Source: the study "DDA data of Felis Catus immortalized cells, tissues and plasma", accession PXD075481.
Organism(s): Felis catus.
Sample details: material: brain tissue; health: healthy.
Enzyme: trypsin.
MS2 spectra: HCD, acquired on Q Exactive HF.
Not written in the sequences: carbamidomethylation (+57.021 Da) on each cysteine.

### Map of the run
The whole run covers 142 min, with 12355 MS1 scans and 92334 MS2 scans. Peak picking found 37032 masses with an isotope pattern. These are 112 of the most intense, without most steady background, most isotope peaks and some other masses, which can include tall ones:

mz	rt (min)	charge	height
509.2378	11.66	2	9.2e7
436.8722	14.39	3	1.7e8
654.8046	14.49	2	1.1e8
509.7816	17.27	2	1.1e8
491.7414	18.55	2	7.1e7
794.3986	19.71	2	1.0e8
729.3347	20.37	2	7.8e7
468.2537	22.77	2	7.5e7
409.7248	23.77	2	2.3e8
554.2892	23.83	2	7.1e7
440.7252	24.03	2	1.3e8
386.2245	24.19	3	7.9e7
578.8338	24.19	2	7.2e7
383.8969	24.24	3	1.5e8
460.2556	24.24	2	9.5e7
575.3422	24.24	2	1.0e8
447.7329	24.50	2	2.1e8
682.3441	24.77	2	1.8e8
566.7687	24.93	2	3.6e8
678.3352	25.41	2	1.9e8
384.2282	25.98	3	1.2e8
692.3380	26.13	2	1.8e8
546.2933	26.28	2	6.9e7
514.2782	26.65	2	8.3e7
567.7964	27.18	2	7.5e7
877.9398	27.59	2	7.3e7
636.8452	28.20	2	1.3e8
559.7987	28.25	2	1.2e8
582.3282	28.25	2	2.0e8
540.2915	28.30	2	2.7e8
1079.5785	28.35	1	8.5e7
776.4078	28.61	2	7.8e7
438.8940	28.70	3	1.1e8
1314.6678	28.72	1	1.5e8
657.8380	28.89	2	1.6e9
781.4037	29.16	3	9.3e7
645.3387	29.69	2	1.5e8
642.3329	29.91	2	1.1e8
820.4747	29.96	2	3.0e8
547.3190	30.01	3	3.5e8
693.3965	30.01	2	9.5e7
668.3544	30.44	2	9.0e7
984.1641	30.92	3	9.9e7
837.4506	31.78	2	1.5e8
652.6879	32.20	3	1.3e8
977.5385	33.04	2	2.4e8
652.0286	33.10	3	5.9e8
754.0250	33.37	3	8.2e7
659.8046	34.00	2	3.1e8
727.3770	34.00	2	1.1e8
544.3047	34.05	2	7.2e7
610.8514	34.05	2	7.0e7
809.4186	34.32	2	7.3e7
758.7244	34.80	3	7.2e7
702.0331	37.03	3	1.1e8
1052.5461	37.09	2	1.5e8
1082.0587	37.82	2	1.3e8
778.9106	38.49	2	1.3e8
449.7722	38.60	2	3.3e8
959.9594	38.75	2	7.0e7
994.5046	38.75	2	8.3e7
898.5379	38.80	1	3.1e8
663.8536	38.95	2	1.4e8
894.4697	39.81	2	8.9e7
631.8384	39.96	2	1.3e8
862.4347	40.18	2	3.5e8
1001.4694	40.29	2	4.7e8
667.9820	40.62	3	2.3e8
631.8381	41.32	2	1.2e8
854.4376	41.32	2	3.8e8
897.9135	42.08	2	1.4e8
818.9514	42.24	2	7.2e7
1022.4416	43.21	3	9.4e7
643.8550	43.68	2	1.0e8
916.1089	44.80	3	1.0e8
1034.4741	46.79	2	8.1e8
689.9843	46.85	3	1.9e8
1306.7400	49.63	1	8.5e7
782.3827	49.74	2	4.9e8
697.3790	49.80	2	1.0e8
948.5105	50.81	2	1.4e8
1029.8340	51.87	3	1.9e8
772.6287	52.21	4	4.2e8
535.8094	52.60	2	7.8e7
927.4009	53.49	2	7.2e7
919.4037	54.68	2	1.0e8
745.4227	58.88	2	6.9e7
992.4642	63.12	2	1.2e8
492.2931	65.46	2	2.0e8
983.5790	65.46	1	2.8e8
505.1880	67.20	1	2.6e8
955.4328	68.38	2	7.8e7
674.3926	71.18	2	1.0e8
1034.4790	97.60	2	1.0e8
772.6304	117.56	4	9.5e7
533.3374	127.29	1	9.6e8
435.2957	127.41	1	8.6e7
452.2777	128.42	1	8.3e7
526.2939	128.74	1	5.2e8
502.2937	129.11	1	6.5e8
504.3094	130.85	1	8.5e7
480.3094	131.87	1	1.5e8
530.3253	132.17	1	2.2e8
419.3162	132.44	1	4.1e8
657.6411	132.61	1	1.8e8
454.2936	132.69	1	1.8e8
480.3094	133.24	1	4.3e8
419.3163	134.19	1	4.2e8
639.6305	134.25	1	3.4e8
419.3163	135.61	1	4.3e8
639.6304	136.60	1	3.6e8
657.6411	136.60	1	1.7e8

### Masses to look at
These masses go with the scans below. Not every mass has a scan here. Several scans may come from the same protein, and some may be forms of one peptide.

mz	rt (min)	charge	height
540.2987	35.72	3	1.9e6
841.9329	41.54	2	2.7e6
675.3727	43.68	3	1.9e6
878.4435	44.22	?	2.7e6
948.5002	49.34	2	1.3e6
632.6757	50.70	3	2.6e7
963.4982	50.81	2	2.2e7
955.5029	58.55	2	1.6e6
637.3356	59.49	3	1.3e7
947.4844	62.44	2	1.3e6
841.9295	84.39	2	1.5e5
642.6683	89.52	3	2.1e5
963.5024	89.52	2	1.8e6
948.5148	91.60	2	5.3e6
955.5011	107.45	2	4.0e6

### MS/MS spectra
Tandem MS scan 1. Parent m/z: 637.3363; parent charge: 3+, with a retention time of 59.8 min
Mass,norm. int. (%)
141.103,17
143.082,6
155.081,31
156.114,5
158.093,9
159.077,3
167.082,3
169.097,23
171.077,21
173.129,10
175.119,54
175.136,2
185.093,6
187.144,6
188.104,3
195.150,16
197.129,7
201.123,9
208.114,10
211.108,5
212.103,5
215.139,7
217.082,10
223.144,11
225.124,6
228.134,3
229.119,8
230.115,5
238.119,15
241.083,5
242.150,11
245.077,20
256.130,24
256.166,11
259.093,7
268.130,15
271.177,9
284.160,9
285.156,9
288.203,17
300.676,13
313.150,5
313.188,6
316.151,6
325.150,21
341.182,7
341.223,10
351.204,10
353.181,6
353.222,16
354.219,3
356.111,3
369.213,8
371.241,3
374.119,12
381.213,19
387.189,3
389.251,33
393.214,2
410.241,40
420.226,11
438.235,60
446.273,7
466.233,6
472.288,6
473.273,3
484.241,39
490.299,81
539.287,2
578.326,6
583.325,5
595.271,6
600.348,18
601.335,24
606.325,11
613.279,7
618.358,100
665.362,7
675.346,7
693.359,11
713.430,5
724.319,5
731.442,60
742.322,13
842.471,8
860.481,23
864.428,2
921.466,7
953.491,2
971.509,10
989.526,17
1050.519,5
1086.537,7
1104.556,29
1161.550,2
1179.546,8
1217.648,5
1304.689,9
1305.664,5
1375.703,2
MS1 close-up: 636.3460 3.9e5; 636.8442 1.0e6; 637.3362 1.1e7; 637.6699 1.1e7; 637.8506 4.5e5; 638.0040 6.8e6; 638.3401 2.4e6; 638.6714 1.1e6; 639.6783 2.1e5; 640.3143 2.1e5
Sequence: GPP(ox)GLPASLDEELQTTLR
Match probability: 0.70
Other candidates: something else (0.30)
Protein: Pulmonary surfactant-associated protein A (LOC101101085, A0ABI7Z6Y7), if the peptide is right
Interpreted peaks: 618.358 = y5, 490.299 = y4, 438.235 = b5, 731.442 = y6, 175.119 = y1, 410.241 = a5, 484.241 = internal PASLD, 389.251 = y3, 155.081 = b2, 1104.556 = y9, 256.130 = internal PAS, 601.335 = y5-NH3, 860.481 = y7, 169.097 = internal PA, 325.150 = b4, 171.077 = internal P(ox)G, 245.077 = internal DE, 381.213 = internal PP(ox)GL, 600.348 = y5-H2O, 141.103 = internal PA-CO, 989.526 = y8, 288.203 = y2, 238.119 = internal PAS-H2O, 268.130 = b3, 300.676 = y5-H2O 2+, 374.119 = internal DEE, 693.359 = b8, 242.150 = internal LQ, 606.325 = b7, 420.226 = b5-H2O, 173.129 = internal SL-CO, 971.509 = y8-H2O, 217.082 = internal DE-CO, 271.177 = y2-NH3, 284.160 = internal P(ox)GL, 158.093 = y1-NH3, 201.123 = internal SL, 1179.546 = b12, 842.471 = y7-H2O, 369.213 = internal LPAS, 229.119 = internal LD, 259.093 = internal EE, 197.129 = internal TL-H2O, 613.279 = internal PASLDE, 1086.537 = y9-H2O, 675.346 = b8-H2O, 921.466 = b10, 215.139 = internal TL, 665.362 = a8, 187.144 = internal TL-CO, 578.326 = a7, 143.082 = internal P(ox)G-CO, 316.151 = internal SLD, 472.288 = y4-H2O, 211.108 = internal PP(ox), 230.115 = internal QT, 212.103 = internal QT-H2O, 241.083 = internal EE-H2O, 1217.648 = y10, 1050.519 = b11, 713.430 = y6-H2O, 473.273 = y4-NH3, 356.111 = internal DEE-H2O, 371.241 = y3-H2O, 159.077 = internal AS, 387.189 = internal ASLD, 1375.703 = y12, 1161.550 = b12-H2O, 539.287 = internal P(ox)GLPAS

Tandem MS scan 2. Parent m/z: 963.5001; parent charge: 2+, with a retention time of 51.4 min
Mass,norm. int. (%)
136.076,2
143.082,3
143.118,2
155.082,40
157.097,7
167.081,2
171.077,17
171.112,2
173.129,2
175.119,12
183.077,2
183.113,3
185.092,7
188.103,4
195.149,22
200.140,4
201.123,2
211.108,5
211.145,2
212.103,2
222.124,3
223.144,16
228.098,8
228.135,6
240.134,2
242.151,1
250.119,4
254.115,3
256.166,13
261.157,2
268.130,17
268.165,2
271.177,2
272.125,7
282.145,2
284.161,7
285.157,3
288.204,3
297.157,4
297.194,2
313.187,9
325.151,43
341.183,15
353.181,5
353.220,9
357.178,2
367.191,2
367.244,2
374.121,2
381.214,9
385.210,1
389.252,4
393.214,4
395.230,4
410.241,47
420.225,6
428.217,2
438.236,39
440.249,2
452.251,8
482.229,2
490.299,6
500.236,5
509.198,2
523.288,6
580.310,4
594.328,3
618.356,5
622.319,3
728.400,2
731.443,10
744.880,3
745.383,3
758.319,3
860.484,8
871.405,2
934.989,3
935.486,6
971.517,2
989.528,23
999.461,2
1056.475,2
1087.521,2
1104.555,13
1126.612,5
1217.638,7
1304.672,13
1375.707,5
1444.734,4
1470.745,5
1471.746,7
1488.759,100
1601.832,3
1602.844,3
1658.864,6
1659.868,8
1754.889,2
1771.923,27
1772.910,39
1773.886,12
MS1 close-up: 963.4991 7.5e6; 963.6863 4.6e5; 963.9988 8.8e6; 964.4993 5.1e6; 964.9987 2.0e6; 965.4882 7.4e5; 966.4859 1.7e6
Sequence: GPP(ox)GLP(ox)ASLDEELQTTLR
Match probability: 0.90
Protein: Pulmonary surfactant-associated protein A (LOC101101085, A0ABI7Z6Y7)
Interpreted peaks: 1488.759 = y13, 410.241 = a5, 325.151 = b4, 155.082 = b2, 438.236 = b5, 1771.923 = y16, 989.528 = y8, 171.077 = internal P(ox)G, 268.130 = b3, 1104.555 = y9, 1304.672 = y11, 175.119 = y1, 731.443 = y6, 381.214 = internal PP(ox)GL, 860.484 = y7, 1659.868 = y15 M+1, 1471.746 = y13-H2O M+1, 272.125 = internal P(ox)AS, 284.161 = internal P(ox)GL, 157.097 = internal P(ox)A-CO, 1217.638 = y10, 185.092 = internal P(ox)A, 935.486 = y17 2+ M+1, 490.299 = y4, 420.225 = b5-H2O, 1658.864 = y15, 1375.707 = y12, 618.356 = y5, 1470.745 = y13-H2O, 500.236 = internal EELQ, 211.108 = internal PP(ox), 297.157 = a4, 250.119 = b3-H2O, 389.252 = y3, 745.383 = y13 2+ M+1, 934.989 = y17 2+, 1602.844 = y14 M+1, 143.082 = internal P(ox)G-CO, 288.204 = y2, 1601.832 = y14, 254.115 = internal P(ox)AS-H2O, 594.328 = a7, 183.113 = internal PP(ox)-CO, 622.319 = b7, 744.880 = y13 2+, 271.177 = y2-NH3, 171.112 = internal GL, 143.118 = internal GL-CO, 240.134 = a3, 971.517 = y8-H2O, 201.123 = internal SL, 1754.889 = y16-NH3, 1087.521 = y9-NH3, 173.129 = internal SL-CO, 374.121 = internal DEE, 385.210 = internal LP(ox)AS, 242.151 = internal LQ

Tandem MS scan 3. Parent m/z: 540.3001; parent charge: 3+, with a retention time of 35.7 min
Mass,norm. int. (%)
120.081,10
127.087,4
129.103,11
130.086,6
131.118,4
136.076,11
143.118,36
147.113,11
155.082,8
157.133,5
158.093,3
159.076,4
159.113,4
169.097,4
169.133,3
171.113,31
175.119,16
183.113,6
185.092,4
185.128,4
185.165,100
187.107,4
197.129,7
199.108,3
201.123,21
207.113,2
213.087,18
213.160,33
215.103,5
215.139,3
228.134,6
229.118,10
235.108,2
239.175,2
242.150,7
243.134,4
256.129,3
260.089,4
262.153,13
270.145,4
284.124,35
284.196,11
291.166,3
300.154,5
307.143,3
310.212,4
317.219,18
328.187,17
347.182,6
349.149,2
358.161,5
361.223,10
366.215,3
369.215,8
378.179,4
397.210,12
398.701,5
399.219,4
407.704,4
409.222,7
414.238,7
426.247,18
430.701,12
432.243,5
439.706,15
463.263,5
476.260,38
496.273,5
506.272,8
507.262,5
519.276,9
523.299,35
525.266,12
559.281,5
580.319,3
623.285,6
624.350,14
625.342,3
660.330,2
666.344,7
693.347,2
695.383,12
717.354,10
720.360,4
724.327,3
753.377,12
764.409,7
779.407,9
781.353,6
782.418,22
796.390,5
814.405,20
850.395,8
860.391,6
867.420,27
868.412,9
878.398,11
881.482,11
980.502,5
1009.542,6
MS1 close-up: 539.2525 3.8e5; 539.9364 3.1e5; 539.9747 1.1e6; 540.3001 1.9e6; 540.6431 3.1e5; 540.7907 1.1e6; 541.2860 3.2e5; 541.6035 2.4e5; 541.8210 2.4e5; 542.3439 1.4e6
Sequence: VLPDALQVSATPPGPR selected as M+1
Match probability: 0.95
Protein: Ig-like domain-containing protein (IGSF8, A0ABI7WWK5)
Interpreted peaks: 185.165 = a2, 284.124 = internal PDA, 523.299 = y5, 213.160 = b2, 782.418 = y8, 426.247 = y4, 175.119 = y1, 624.350 = y6, 262.153 = y5 2+, 397.210 = internal LPDA, 525.266 = internal PDALQ, 695.383 = y7, 881.482 = y9, 506.272 = y5-NH3, 764.409 = y8-H2O, 409.222 = y4-NH3, 1009.542 = y10, 432.243 = y9-H2O 2+, 300.154 = internal DAL, 496.273 = b5, 270.145 = internal ATP, 310.212 = b3, 158.093 = y1-NH3

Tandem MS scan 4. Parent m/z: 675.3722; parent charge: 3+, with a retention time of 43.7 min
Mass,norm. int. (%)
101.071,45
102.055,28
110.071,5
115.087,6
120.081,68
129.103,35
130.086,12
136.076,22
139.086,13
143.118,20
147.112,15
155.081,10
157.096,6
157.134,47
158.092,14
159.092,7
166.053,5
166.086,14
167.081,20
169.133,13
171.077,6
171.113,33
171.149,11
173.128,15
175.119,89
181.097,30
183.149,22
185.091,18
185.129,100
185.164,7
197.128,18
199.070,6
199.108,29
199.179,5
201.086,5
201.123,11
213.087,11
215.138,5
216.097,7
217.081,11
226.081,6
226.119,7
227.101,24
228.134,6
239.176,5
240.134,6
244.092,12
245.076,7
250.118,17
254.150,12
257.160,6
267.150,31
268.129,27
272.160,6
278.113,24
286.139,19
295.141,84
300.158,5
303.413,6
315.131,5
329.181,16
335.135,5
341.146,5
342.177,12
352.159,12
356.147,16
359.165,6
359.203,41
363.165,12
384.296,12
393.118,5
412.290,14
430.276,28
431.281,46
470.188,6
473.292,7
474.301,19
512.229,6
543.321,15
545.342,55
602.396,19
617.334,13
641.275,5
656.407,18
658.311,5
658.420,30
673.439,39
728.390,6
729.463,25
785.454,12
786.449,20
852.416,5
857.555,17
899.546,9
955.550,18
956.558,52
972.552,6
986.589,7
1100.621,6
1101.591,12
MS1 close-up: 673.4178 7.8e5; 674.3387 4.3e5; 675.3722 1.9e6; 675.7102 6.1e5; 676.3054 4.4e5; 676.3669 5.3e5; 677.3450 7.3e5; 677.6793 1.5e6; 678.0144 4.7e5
Sequence: IAVPTSPEENEAIASIVRK
Match probability: 0.90
Protein: Pulmonary surfactant-associated protein A (LOC101101085, A0ABI7Z6Y7)
Interpreted peaks: 185.129 = b2, 157.134 = a2, 673.439 = y6, 129.103 = y1-H2O, 102.055 = imm(E), 602.396 = y5, 656.407 = y6-NH3, 857.555 = y8, 147.112 = y1, 130.086 = y1-NH3, 986.589 = y9, 1100.621 = y10, 728.390 = y13 2+

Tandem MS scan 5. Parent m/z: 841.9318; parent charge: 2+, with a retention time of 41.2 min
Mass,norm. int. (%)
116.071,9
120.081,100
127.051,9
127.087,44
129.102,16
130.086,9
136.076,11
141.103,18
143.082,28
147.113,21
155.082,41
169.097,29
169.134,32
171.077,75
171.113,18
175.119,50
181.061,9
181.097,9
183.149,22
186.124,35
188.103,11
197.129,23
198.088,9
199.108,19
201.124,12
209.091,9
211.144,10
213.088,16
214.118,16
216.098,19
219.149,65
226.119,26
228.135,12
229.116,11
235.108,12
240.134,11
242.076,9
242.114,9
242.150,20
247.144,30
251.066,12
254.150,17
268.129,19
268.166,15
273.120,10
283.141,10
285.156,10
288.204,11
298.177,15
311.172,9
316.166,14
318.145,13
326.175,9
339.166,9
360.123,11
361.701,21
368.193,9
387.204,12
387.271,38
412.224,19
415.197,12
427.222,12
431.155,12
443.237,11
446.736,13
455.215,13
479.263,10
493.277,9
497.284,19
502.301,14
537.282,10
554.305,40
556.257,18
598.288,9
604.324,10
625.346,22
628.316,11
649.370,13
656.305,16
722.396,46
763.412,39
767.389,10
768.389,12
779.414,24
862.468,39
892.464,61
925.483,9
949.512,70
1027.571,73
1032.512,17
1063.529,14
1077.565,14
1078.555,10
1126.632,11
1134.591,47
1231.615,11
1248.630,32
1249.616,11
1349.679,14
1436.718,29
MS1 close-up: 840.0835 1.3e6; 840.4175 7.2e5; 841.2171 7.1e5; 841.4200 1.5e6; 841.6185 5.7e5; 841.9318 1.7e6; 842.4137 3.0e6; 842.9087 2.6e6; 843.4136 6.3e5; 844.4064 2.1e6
Sequence: VFSTNGQSVNFDVIR
Match probability: 0.99
Protein: Pulmonary surfactant-associated protein A (LOC101101085, A0ABI7Z6Y7)
Interpreted peaks: 120.081 = imm(F), 949.512 = y8, 219.149 = a2, 175.119 = y1, 1134.591 = y10, 862.468 = y7, 763.412 = y6, 387.271 = y3, 1248.630 = y11, 247.144 = b2, 1436.718 = y13, 1349.679 = y12, 1077.565 = y9, 502.301 = y4, 316.166 = b3-H2O, 649.370 = y5, 288.204 = y2, 1231.615 = y11-NH3, 273.120 = internal TNG

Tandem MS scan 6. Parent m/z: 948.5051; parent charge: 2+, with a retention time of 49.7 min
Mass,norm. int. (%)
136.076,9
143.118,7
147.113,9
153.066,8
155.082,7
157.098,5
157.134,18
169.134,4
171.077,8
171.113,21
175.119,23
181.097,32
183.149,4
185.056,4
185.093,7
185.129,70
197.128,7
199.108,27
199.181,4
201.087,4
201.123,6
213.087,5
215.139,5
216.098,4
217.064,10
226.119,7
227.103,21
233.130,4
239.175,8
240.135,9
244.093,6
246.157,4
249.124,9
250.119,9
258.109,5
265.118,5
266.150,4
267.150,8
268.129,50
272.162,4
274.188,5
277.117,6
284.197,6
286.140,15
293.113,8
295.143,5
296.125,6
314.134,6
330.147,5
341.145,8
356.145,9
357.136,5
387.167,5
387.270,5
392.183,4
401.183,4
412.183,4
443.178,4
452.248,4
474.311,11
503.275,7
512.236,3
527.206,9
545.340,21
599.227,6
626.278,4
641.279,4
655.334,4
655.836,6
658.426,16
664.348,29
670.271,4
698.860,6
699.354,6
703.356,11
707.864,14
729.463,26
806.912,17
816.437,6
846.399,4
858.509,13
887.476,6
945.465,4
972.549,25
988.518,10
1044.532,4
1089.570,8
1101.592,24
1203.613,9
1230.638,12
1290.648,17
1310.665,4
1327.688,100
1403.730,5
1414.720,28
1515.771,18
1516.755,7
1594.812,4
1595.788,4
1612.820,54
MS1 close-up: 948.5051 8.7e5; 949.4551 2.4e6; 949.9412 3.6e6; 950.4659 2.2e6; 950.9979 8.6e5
Against scan 4, the neutral mass is about 128.10 Da lighter. Shared peaks include scan 4's b2. Shifted by that mass, divided by the ion's charge: scan 4's y6 to 545.340 (y5 here), y8 to 729.463 (y7 here), y9 to 858.509 (y8 here), y13 2+ to 664.348 (y12 2+ here).
Sequence: IAVPTSPEENEAIASIVR
Match probability: 0.99
Protein: Pulmonary surfactant-associated protein A (LOC101101085, A0ABI7Z6Y7)
Interpreted peaks: 1327.688 = y12, 185.129 = b2, 1612.820 = y15, 268.129 = internal PTS-H2O, 181.097 = internal PT-H2O, 664.348 = y12 2+, 1414.720 = y13, 199.108 = internal PT, 729.463 = y7, 972.549 = y9, 1101.592 = y10, 175.119 = y1, 171.113 = internal AV, 545.340 = y5, 227.103 = internal PE, 157.134 = a2, 1515.771 = y14, 806.912 = y15 2+, 658.426 = y6, 286.140 = internal PTS, 707.864 = y13 2+, 858.509 = y8, 1230.638 = y11, 356.145 = internal PEE, 185.093 = internal SP, 197.128 = internal VP, 143.118 = internal AV-CO, 244.093 = internal EN, 699.354 = y13-NH3 2+, 284.197 = b3, 698.860 = y13-H2O 2+, 314.134 = internal SPE, 655.836 = y12-NH3 2+, 201.123 = internal SI, 296.125 = internal SPE-H2O, 387.270 = y3, 274.188 = y2, 157.098 = internal SP-CO, 169.134 = internal VP-CO, 216.098 = internal EN-CO, 201.087 = internal EA, 670.271 = internal PEENEA, 1594.812 = y15-H2O, 641.279 = internal PTSPEE, 443.178 = internal SPEE, 272.162 = internal IAS, 1310.665 = y12-NH3, 1595.788 = y15-NH3, 512.236 = internal PTSPE

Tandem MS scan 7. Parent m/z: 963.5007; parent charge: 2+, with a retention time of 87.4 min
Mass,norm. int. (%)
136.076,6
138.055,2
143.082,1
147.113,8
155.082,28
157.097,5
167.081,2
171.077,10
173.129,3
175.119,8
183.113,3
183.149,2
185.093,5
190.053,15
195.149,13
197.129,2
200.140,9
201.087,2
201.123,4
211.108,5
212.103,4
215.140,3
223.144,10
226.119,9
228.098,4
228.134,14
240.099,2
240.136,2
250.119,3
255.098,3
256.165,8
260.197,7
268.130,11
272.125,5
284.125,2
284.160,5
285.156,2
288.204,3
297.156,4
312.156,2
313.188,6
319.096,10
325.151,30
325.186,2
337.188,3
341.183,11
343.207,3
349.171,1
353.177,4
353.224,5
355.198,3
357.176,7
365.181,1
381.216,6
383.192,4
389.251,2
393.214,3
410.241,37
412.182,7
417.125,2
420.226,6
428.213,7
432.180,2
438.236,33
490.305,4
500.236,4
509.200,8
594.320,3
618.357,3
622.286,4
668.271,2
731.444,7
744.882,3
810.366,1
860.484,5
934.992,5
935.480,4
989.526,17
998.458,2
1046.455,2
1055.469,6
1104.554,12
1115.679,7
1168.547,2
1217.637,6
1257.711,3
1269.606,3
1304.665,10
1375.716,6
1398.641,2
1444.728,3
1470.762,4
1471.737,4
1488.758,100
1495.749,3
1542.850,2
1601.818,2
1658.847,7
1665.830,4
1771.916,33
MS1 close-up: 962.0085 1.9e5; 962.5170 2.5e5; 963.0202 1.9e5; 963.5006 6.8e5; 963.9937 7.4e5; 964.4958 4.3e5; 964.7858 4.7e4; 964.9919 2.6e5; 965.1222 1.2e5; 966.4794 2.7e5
The same precursor as scan 2, but 36 min later. Recurring here: scan 2's y10, y11, y12, y13, y13 2+, y15, y16 and y17 2+.
Sequence: GPP(ox)GLP(ox)ASLDEELQTTLR
Match probability: 0.90
Protein: Pulmonary surfactant-associated protein A (LOC101101085, A0ABI7Z6Y7)
Interpreted peaks: 1488.758 = y13, 410.241 = a5, 438.236 = b5, 1771.916 = y16, 325.151 = b4, 155.082 = b2, 989.526 = y8, 1104.554 = y9, 268.130 = b3, 1304.665 = y11, 171.077 = internal P(ox)G, 175.119 = y1, 1658.847 = y15, 731.444 = y6, 1217.637 = y10, 381.216 = internal PP(ox)GL, 1375.716 = y12, 420.226 = b5-H2O, 860.484 = y7, 211.108 = internal PP(ox), 272.125 = internal P(ox)AS, 934.992 = y17 2+, 284.160 = internal P(ox)GL, 157.097 = internal P(ox)A-CO, 185.093 = internal P(ox)A, 297.156 = a4, 201.123 = internal SL, 1471.737 = y13-NH3, 500.236 = internal EELQ, 618.357 = y5, 183.113 = internal PP(ox)-CO, 215.140 = internal TL, 744.882 = y13 2+, 250.119 = b3-H2O, 288.204 = y2, 355.198 = internal GLP(ox)A, 173.129 = internal SL-CO, 389.251 = y3, 240.136 = a3, 197.129 = internal TL-H2O, 143.082 = internal P(ox)G-CO

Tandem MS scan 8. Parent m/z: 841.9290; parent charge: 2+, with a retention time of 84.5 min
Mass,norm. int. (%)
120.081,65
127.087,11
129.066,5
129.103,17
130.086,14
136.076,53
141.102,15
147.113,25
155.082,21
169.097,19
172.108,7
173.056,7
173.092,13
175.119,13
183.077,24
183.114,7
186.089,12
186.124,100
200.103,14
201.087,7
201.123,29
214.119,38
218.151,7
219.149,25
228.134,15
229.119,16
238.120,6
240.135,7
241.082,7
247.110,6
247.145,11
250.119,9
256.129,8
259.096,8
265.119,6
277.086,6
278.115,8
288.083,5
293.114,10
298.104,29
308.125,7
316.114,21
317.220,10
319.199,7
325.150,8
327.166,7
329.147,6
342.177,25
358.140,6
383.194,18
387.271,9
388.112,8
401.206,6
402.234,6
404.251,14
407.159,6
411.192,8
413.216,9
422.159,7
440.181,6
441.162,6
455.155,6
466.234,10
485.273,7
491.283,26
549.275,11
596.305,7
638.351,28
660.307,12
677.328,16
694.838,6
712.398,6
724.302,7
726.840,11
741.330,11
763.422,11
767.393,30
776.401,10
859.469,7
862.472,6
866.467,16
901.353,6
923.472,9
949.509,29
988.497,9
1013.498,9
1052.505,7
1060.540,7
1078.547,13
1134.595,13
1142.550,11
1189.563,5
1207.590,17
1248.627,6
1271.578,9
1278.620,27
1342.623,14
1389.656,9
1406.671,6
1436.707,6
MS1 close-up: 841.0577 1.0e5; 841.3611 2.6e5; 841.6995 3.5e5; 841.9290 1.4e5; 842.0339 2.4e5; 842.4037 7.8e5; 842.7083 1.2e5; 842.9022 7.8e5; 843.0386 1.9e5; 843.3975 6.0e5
Same precursor as scan 5, but 43 min later. The peaks in common include that scan's y1, y3, y6, y7, y8, y10, y11 and y13.
Sequence: VFSTNGQSVNFDVIR
Match probability: 0.99
Protein: Pulmonary surfactant-associated protein A (LOC101101085, A0ABI7Z6Y7)
Interpreted peaks: 120.081 = imm(F), 949.509 = y8, 219.149 = a2, 1134.595 = y10, 175.119 = y1, 247.145 = b2, 549.275 = b5, 763.422 = y6, 387.271 = y3, 485.273 = y4-NH3, 1060.540 = y9-NH3, 862.472 = y7, 1248.627 = y11, 1436.707 = y13
Probably mixed in: NVQAEEM(ox)VEFSSGLK, 2+, precursor 842.40. Ions: 147.113 = y1, 214.119 = b2, 317.220 = y3, 342.177 = b3, 404.251 = y4, 413.216 = b4, 491.283 = y5, 638.351 = y6, 767.393 = y7, 866.467 = y8, 1013.498 = y9, 1271.578 = y11, 1342.623 = y12

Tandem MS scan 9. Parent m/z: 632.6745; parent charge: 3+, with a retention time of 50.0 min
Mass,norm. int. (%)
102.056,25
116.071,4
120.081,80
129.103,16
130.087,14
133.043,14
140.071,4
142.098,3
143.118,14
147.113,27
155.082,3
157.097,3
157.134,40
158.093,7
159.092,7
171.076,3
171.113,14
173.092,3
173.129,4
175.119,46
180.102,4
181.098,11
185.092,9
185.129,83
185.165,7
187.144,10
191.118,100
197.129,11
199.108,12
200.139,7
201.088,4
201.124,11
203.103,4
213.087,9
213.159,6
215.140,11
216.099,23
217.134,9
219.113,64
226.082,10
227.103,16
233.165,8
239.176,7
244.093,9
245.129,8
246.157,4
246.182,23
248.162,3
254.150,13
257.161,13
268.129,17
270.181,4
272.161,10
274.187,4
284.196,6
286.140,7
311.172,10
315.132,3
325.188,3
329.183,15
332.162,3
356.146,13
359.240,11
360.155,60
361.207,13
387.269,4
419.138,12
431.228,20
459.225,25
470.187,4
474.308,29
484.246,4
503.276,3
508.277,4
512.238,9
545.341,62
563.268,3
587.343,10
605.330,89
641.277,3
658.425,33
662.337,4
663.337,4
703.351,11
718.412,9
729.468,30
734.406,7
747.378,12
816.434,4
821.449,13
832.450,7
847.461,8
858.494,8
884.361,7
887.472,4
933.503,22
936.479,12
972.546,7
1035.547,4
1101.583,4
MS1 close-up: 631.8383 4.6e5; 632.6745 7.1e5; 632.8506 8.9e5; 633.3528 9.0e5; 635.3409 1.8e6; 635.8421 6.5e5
The same neutral mass as scan 6, at another charge and at about the same time. Recurring here: that scan's y2, y3, y5, y6, y7, y8, y9 and y10.
Sequence: IAVPTSPEENEAIASIVR
Match probability: 0.99
Protein: Pulmonary surfactant-associated protein A (LOC101101085, A0ABI7Z6Y7)
Interpreted peaks: 185.129 = b2, 545.341 = y5, 175.119 = y1, 157.134 = a2, 658.425 = y6, 729.468 = y7, 474.308 = y4, 102.056 = imm(E), 268.129 = internal PTS-H2O, 257.161 = y2-NH3, 254.150 = internal IAS-H2O, 356.146 = internal PEE, 272.161 = internal IAS, 512.238 = internal PTSPE, 858.494 = y8, 972.546 = y9, 158.093 = y1-NH3, 286.140 = internal PTS, 284.196 = b3, 274.187 = y2, 387.269 = y3, 470.187 = internal PEEN, 1101.583 = y10, 641.277 = internal PTSPEE, 315.132 = internal NEA

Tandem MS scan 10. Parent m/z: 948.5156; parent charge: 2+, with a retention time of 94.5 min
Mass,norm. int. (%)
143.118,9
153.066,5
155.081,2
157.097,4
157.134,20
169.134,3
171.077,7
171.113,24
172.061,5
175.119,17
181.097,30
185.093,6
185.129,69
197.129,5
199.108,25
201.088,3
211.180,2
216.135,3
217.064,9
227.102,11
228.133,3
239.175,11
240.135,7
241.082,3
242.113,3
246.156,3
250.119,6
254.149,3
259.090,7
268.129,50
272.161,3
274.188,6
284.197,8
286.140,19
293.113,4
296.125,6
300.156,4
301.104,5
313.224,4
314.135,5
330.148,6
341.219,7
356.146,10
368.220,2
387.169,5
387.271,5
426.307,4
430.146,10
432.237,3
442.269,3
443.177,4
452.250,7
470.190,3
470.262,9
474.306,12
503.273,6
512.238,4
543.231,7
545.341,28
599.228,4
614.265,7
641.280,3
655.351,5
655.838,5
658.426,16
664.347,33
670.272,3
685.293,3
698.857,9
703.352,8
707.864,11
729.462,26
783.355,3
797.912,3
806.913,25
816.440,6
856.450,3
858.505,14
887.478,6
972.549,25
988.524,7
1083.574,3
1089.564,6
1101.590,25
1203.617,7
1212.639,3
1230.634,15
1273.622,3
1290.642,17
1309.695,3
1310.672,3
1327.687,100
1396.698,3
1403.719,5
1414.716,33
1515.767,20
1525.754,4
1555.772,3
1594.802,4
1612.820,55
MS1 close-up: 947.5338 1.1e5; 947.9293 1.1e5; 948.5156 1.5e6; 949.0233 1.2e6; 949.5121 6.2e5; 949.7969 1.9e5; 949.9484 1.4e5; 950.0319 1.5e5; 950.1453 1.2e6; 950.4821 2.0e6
Same neutral mass as scan 9, at another charge, but 45 min later. Shared peaks include that scan's y3, y4, y5, y6, y7, y8, y9 and y10.
Sequence: IAVPTSPEENEAIASIVR
Match probability: 0.99
Protein: Pulmonary surfactant-associated protein A (LOC101101085, A0ABI7Z6Y7)
Interpreted peaks: 1327.687 = y12, 185.129 = b2, 1612.820 = y15, 268.129 = internal PTS-H2O, 664.347 = y12 2+, 1414.716 = y13, 181.097 = internal PT-H2O, 545.341 = y5, 729.462 = y7, 972.549 = y9, 199.108 = internal PT, 806.913 = y15 2+, 1101.590 = y10, 171.113 = internal AV, 1515.767 = y14, 157.134 = a2, 286.140 = internal PTS, 175.119 = y1, 658.426 = y6, 1230.634 = y11, 858.505 = y8, 474.306 = y4, 707.864 = y13 2+, 227.102 = internal PE, 356.146 = internal PEE, 698.857 = y13-H2O 2+, 143.118 = internal AV-CO, 284.197 = b3, 296.125 = internal SPE-H2O, 274.188 = y2, 185.093 = internal SP, 197.129 = internal VP, 314.135 = internal SPE, 655.838 = y12-NH3 2+, 387.271 = y3, 157.097 = internal SP-CO, 1594.802 = y15-H2O, 443.177 = internal SPEE, 599.228 = internal PEENE, 512.238 = internal PTSPE, 641.280 = internal PTSPEE, 1083.574 = y10-H2O, 670.272 = internal PEENEA, 169.134 = internal VP-CO, 856.450 = y16 2+, 470.190 = internal PEEN, 272.161 = internal IAS, 254.149 = internal IAS-H2O, 797.912 = y15-H2O 2+, 201.088 = internal EA, 1396.698 = y13-H2O

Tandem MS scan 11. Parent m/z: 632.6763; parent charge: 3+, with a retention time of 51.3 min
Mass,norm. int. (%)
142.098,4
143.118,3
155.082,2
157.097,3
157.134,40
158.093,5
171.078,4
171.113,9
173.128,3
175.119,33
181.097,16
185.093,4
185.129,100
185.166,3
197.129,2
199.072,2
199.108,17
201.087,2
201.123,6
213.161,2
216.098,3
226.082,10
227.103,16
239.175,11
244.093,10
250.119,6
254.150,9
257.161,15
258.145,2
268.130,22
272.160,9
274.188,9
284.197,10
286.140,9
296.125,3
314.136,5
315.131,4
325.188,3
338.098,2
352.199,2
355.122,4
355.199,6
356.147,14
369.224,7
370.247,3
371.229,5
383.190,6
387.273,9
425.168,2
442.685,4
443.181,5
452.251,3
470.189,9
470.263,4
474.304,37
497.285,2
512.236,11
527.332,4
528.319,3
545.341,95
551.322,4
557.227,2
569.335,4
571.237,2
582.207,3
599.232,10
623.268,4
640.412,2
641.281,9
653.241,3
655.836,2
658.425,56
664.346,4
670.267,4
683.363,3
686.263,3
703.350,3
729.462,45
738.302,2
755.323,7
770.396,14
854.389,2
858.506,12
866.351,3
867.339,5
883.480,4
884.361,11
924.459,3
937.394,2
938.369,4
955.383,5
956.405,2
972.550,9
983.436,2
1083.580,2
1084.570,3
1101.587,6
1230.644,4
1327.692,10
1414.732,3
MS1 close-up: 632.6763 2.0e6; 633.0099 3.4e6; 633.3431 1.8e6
Same precursor as scan 9. Shared peaks include that scan's y3, y4, y5, y6, y7, y8, y9 and y10.
Sequence: IAVPTSPEENEAIASIVR
Match probability: 0.99
Protein: Pulmonary surfactant-associated protein A (LOC101101085, A0ABI7Z6Y7)
Interpreted peaks: 185.129 = b2, 545.341 = y5, 658.425 = y6, 729.462 = y7, 157.134 = a2, 474.304 = y4, 175.119 = y1, 268.130 = internal PTS-H2O, 199.108 = internal PT, 181.097 = internal PT-H2O, 227.103 = internal PE, 257.161 = y2-NH3, 356.147 = internal PEE, 858.506 = y8, 512.236 = internal PTSPE, 284.197 = b3, 244.093 = internal EN, 599.232 = internal PEENE, 1327.692 = y12, 226.082 = internal EN-H2O, 286.140 = internal PTS, 171.113 = internal AV, 387.273 = y3, 972.550 = y9, 272.160 = internal IAS, 274.188 = y2, 254.150 = internal IAS-H2O, 470.189 = internal PEEN, 641.281 = internal PTSPEE, 383.190 = internal PTSP, 1101.587 = y10, 201.123 = internal SI, 158.093 = y1-NH3, 443.181 = internal SPEE, 371.229 = internal ASIV, 314.136 = internal SPE, 664.346 = y12 2+, 527.332 = y5-H2O, 670.267 = internal PEENEA, 315.131 = internal NEA, 1230.644 = y11, 185.093 = internal SP, 551.322 = b6-H2O, 569.335 = b6, 370.247 = y3-NH3, 296.125 = internal SPE-H2O, 143.118 = internal AV-CO, 1414.732 = y13, 216.098 = internal EN-CO, 157.097 = internal SP-CO, 173.128 = internal SI-CO, 528.319 = y5-NH3, 1084.570 = y10-NH3, 185.166 = internal IV-CO, 1083.580 = y10-H2O, 213.161 = internal IV, 201.087 = internal EA, 197.129 = internal VP, 640.412 = y6-H2O, 655.836 = y12-NH3 2+

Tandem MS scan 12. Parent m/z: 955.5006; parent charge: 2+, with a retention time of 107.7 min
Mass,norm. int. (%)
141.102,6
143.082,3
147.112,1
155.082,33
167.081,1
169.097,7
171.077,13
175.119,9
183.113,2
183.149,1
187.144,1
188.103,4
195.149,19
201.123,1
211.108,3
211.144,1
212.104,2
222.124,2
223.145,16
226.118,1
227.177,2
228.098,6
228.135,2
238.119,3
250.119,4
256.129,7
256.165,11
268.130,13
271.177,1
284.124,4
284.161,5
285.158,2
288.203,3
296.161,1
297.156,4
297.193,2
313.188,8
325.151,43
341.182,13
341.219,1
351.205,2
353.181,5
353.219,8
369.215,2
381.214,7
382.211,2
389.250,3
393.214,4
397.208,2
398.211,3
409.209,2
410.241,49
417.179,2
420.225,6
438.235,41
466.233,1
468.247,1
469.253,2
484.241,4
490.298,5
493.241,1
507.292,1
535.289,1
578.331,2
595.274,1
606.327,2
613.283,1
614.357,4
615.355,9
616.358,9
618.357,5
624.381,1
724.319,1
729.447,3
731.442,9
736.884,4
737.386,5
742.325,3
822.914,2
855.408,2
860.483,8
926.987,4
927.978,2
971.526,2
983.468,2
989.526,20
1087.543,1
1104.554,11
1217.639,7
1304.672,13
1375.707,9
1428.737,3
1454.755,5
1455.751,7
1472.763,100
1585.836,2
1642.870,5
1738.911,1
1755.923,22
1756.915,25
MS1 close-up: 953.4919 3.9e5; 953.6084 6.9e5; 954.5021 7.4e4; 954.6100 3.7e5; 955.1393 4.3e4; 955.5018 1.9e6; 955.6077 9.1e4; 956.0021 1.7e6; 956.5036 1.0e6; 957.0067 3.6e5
Compared with scan 2, this peptide measures about 16.00 Da lighter. Recurring here: scan 2's y5, y6, y7, y8, y9, y10, y11 and y12. Moved by the same mass, divided by the ion's charge: scan 2's b7 to 606.327, y13 to 1472.763, y13 2+ to 736.884, y14 to 1585.836, y15 to 1642.870.
Sequence: GPP(ox)GLPASLDEELQTTLR
Match probability: 0.90
Protein: Pulmonary surfactant-associated protein A (LOC101101085, A0ABI7Z6Y7)
Interpreted peaks: 1472.763 = y13, 410.241 = a5, 325.151 = b4, 438.235 = b5, 155.082 = b2, 1756.915 = y16 M+1, 1755.923 = y16, 989.526 = y8, 171.077 = internal P(ox)G, 268.130 = b3, 1304.672 = y11, 1104.554 = y9, 731.442 = y6, 1375.707 = y12, 175.119 = y1, 860.483 = y7, 381.214 = internal PP(ox)GL, 256.129 = internal PAS, 169.097 = internal PA, 1455.751 = y13-H2O M+1, 1217.639 = y10, 141.102 = internal PA-CO, 420.225 = b5-H2O, 1642.870 = y15, 284.161 = internal P(ox)GL, 490.298 = y4, 618.357 = y5, 737.386 = y13 2+ M+1, 1454.755 = y13-H2O, 484.241 = internal PASLD, 736.884 = y13 2+, 250.119 = b3-H2O, 297.156 = a4, 926.987 = y17 2+, 389.250 = y3, 211.108 = internal PP(ox), 288.203 = y2, 143.082 = internal P(ox)G-CO, 238.119 = internal PAS-H2O, 369.215 = internal LPAS, 578.331 = a7, 1585.836 = y14, 606.327 = b7, 183.113 = internal PP(ox)-CO, 507.292 = a6, 535.289 = b6, 211.144 = internal LP, 183.149 = internal LP-CO, 613.283 = internal PASLDE, 201.123 = internal SL, 271.177 = y2-NH3

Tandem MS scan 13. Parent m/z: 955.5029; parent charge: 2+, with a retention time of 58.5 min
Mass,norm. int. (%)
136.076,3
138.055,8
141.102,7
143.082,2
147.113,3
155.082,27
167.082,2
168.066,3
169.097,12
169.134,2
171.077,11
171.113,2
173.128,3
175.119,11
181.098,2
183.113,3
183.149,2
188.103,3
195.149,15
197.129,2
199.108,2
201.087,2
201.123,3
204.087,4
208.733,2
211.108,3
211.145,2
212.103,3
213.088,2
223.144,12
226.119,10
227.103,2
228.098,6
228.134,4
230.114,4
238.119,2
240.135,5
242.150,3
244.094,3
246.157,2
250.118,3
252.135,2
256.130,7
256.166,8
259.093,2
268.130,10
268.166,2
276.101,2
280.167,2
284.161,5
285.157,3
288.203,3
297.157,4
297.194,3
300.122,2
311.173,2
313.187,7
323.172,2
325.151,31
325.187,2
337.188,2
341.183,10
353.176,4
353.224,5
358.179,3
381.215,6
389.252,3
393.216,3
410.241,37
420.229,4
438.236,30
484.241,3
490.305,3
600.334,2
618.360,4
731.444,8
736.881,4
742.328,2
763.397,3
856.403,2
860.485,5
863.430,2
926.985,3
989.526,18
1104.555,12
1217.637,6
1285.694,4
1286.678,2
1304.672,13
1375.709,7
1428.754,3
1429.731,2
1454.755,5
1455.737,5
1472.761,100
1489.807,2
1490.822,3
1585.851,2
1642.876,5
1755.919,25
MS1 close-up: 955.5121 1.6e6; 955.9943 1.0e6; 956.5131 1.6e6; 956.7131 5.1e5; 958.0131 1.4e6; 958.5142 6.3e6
The same precursor as scan 12, but 49 min earlier. Recurring here: scan 12's y11, y12, y13, y13 2+, y14, y15, y16 and y17 2+.
Sequence: GPP(ox)GLPASLDEELQTTLR
Match probability: 0.90
Protein: Pulmonary surfactant-associated protein A (LOC101101085, A0ABI7Z6Y7)
Interpreted peaks: 1472.761 = y13, 410.241 = a5, 325.151 = b4, 438.236 = b5, 155.082 = b2, 1755.919 = y16, 989.526 = y8, 1304.672 = y11, 1104.555 = y9, 169.097 = internal PA, 175.119 = y1, 171.077 = internal P(ox)G, 268.130 = b3, 731.444 = y6, 1375.709 = y12, 141.102 = internal PA-CO, 256.130 = internal PAS, 1217.637 = y10, 381.215 = internal PP(ox)GL, 1454.755 = y13-H2O, 860.485 = y7, 1455.737 = y13-NH3, 240.135 = a3, 1642.876 = y15, 284.161 = internal P(ox)GL, 420.229 = b5-H2O, 618.360 = y5, 297.157 = a4, 736.881 = y13 2+, 230.114 = internal QT, 490.305 = y4, 201.123 = internal SL, 183.113 = internal PP(ox)-CO, 926.985 = y17 2+, 484.241 = internal PASLD, 212.103 = internal QT-H2O, 211.108 = internal PP(ox), 250.118 = b3-H2O, 173.128 = internal SL-CO, 242.150 = internal LQ, 389.252 = y3, 288.203 = y2, 143.082 = internal P(ox)G-CO, 211.145 = internal LP, 238.119 = internal PAS-H2O, 183.149 = internal LP-CO, 268.166 = internal GLP, 1585.851 = y14, 171.113 = internal GL, 259.093 = internal EE

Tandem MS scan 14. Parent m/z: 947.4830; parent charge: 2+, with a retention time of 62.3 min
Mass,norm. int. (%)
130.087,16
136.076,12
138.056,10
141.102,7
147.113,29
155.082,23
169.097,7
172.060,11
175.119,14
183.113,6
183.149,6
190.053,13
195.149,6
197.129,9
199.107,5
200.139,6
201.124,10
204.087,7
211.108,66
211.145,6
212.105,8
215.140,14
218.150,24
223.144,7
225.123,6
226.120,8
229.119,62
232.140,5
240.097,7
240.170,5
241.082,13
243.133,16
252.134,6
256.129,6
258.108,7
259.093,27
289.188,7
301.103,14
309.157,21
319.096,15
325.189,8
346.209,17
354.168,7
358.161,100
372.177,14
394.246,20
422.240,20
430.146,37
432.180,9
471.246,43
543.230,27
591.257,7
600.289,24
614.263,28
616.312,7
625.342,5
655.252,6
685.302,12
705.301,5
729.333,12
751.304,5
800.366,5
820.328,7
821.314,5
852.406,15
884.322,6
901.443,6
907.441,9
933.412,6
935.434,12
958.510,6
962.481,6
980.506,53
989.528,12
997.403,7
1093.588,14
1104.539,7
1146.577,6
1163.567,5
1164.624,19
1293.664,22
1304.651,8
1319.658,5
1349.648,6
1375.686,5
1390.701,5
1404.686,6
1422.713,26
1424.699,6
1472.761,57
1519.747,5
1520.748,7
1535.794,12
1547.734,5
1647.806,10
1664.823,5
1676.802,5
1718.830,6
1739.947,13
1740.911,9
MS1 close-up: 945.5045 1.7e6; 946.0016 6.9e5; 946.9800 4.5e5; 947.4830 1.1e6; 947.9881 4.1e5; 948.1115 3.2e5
Against scan 12, this peptide measures about 16.04 Da lighter. Shared peaks include that scan's b2, y1, y8, y9 and y13.
Sequence: GPPGLPASLDEELQTTLR
Match probability: 0.90
Protein: Pulmonary surfactant-associated protein A (LOC101101085, A0ABI7Z6Y7)
Interpreted peaks: 1472.761 = y13, 155.082 = b2, 309.157 = b4, 422.240 = b5, 394.246 = a5, 175.119 = y1, 989.528 = y8, 1104.539 = y9, 1404.686 = b14, 252.134 = b3, 1163.567 = b12

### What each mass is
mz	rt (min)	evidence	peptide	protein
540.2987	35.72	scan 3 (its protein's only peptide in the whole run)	VLPDALQVSATPPGPR selected as M+1	IGSF8 (rests on one peptide)
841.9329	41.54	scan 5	VFSTNGQSVNFDVIR	Pulmonary surfactant-associated protein A (A0ABI7Z6Y7)
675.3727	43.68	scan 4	IAVPTSPEENEAIASIVRK	Pulmonary surfactant-associated protein A (A0ABI7Z6Y7)
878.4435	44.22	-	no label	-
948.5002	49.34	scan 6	IAVPTSPEENEAIASIVR	Pulmonary surfactant-associated protein A (A0ABI7Z6Y7)
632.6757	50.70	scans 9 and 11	IAVPTSPEENEAIASIVR	Pulmonary surfactant-associated protein A (A0ABI7Z6Y7)
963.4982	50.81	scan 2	GPP(ox)GLP(ox)ASLDEELQTTLR	Pulmonary surfactant-associated protein A (A0ABI7Z6Y7)
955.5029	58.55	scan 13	GPP(ox)GLPASLDEELQTTLR	Pulmonary surfactant-associated protein A (A0ABI7Z6Y7)
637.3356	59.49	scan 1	GPP(ox)GLPASLDEELQTTLR (uncertain)	Pulmonary surfactant-associated protein A (A0ABI7Z6Y7), if the peptide is right
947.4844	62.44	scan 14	GPPGLPASLDEELQTTLR	Pulmonary surfactant-associated protein A (A0ABI7Z6Y7)
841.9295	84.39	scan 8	VFSTNGQSVNFDVIR	Pulmonary surfactant-associated protein A (A0ABI7Z6Y7)
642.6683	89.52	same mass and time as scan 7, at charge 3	GPP(ox)GLP(ox)ASLDEELQTTLR	Pulmonary surfactant-associated protein A (A0ABI7Z6Y7)
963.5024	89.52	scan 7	GPP(ox)GLP(ox)ASLDEELQTTLR	Pulmonary surfactant-associated protein A (A0ABI7Z6Y7)
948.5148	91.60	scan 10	IAVPTSPEENEAIASIVR	Pulmonary surfactant-associated protein A (A0ABI7Z6Y7)
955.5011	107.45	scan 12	GPP(ox)GLPASLDEELQTTLR	Pulmonary surfactant-associated protein A (A0ABI7Z6Y7)

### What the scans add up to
- Scans 2, 4, 5, 6, 7, 8, 9, 10, 11, 12, 13 and 14: 4 peptides of Pulmonary surfactant-associated protein A (LOC101101085, A0ABI7Z6Y7). These scans cover residues 115-132, 158-172 and 182-200 of its 268 residues. Scan 1 may belong here too.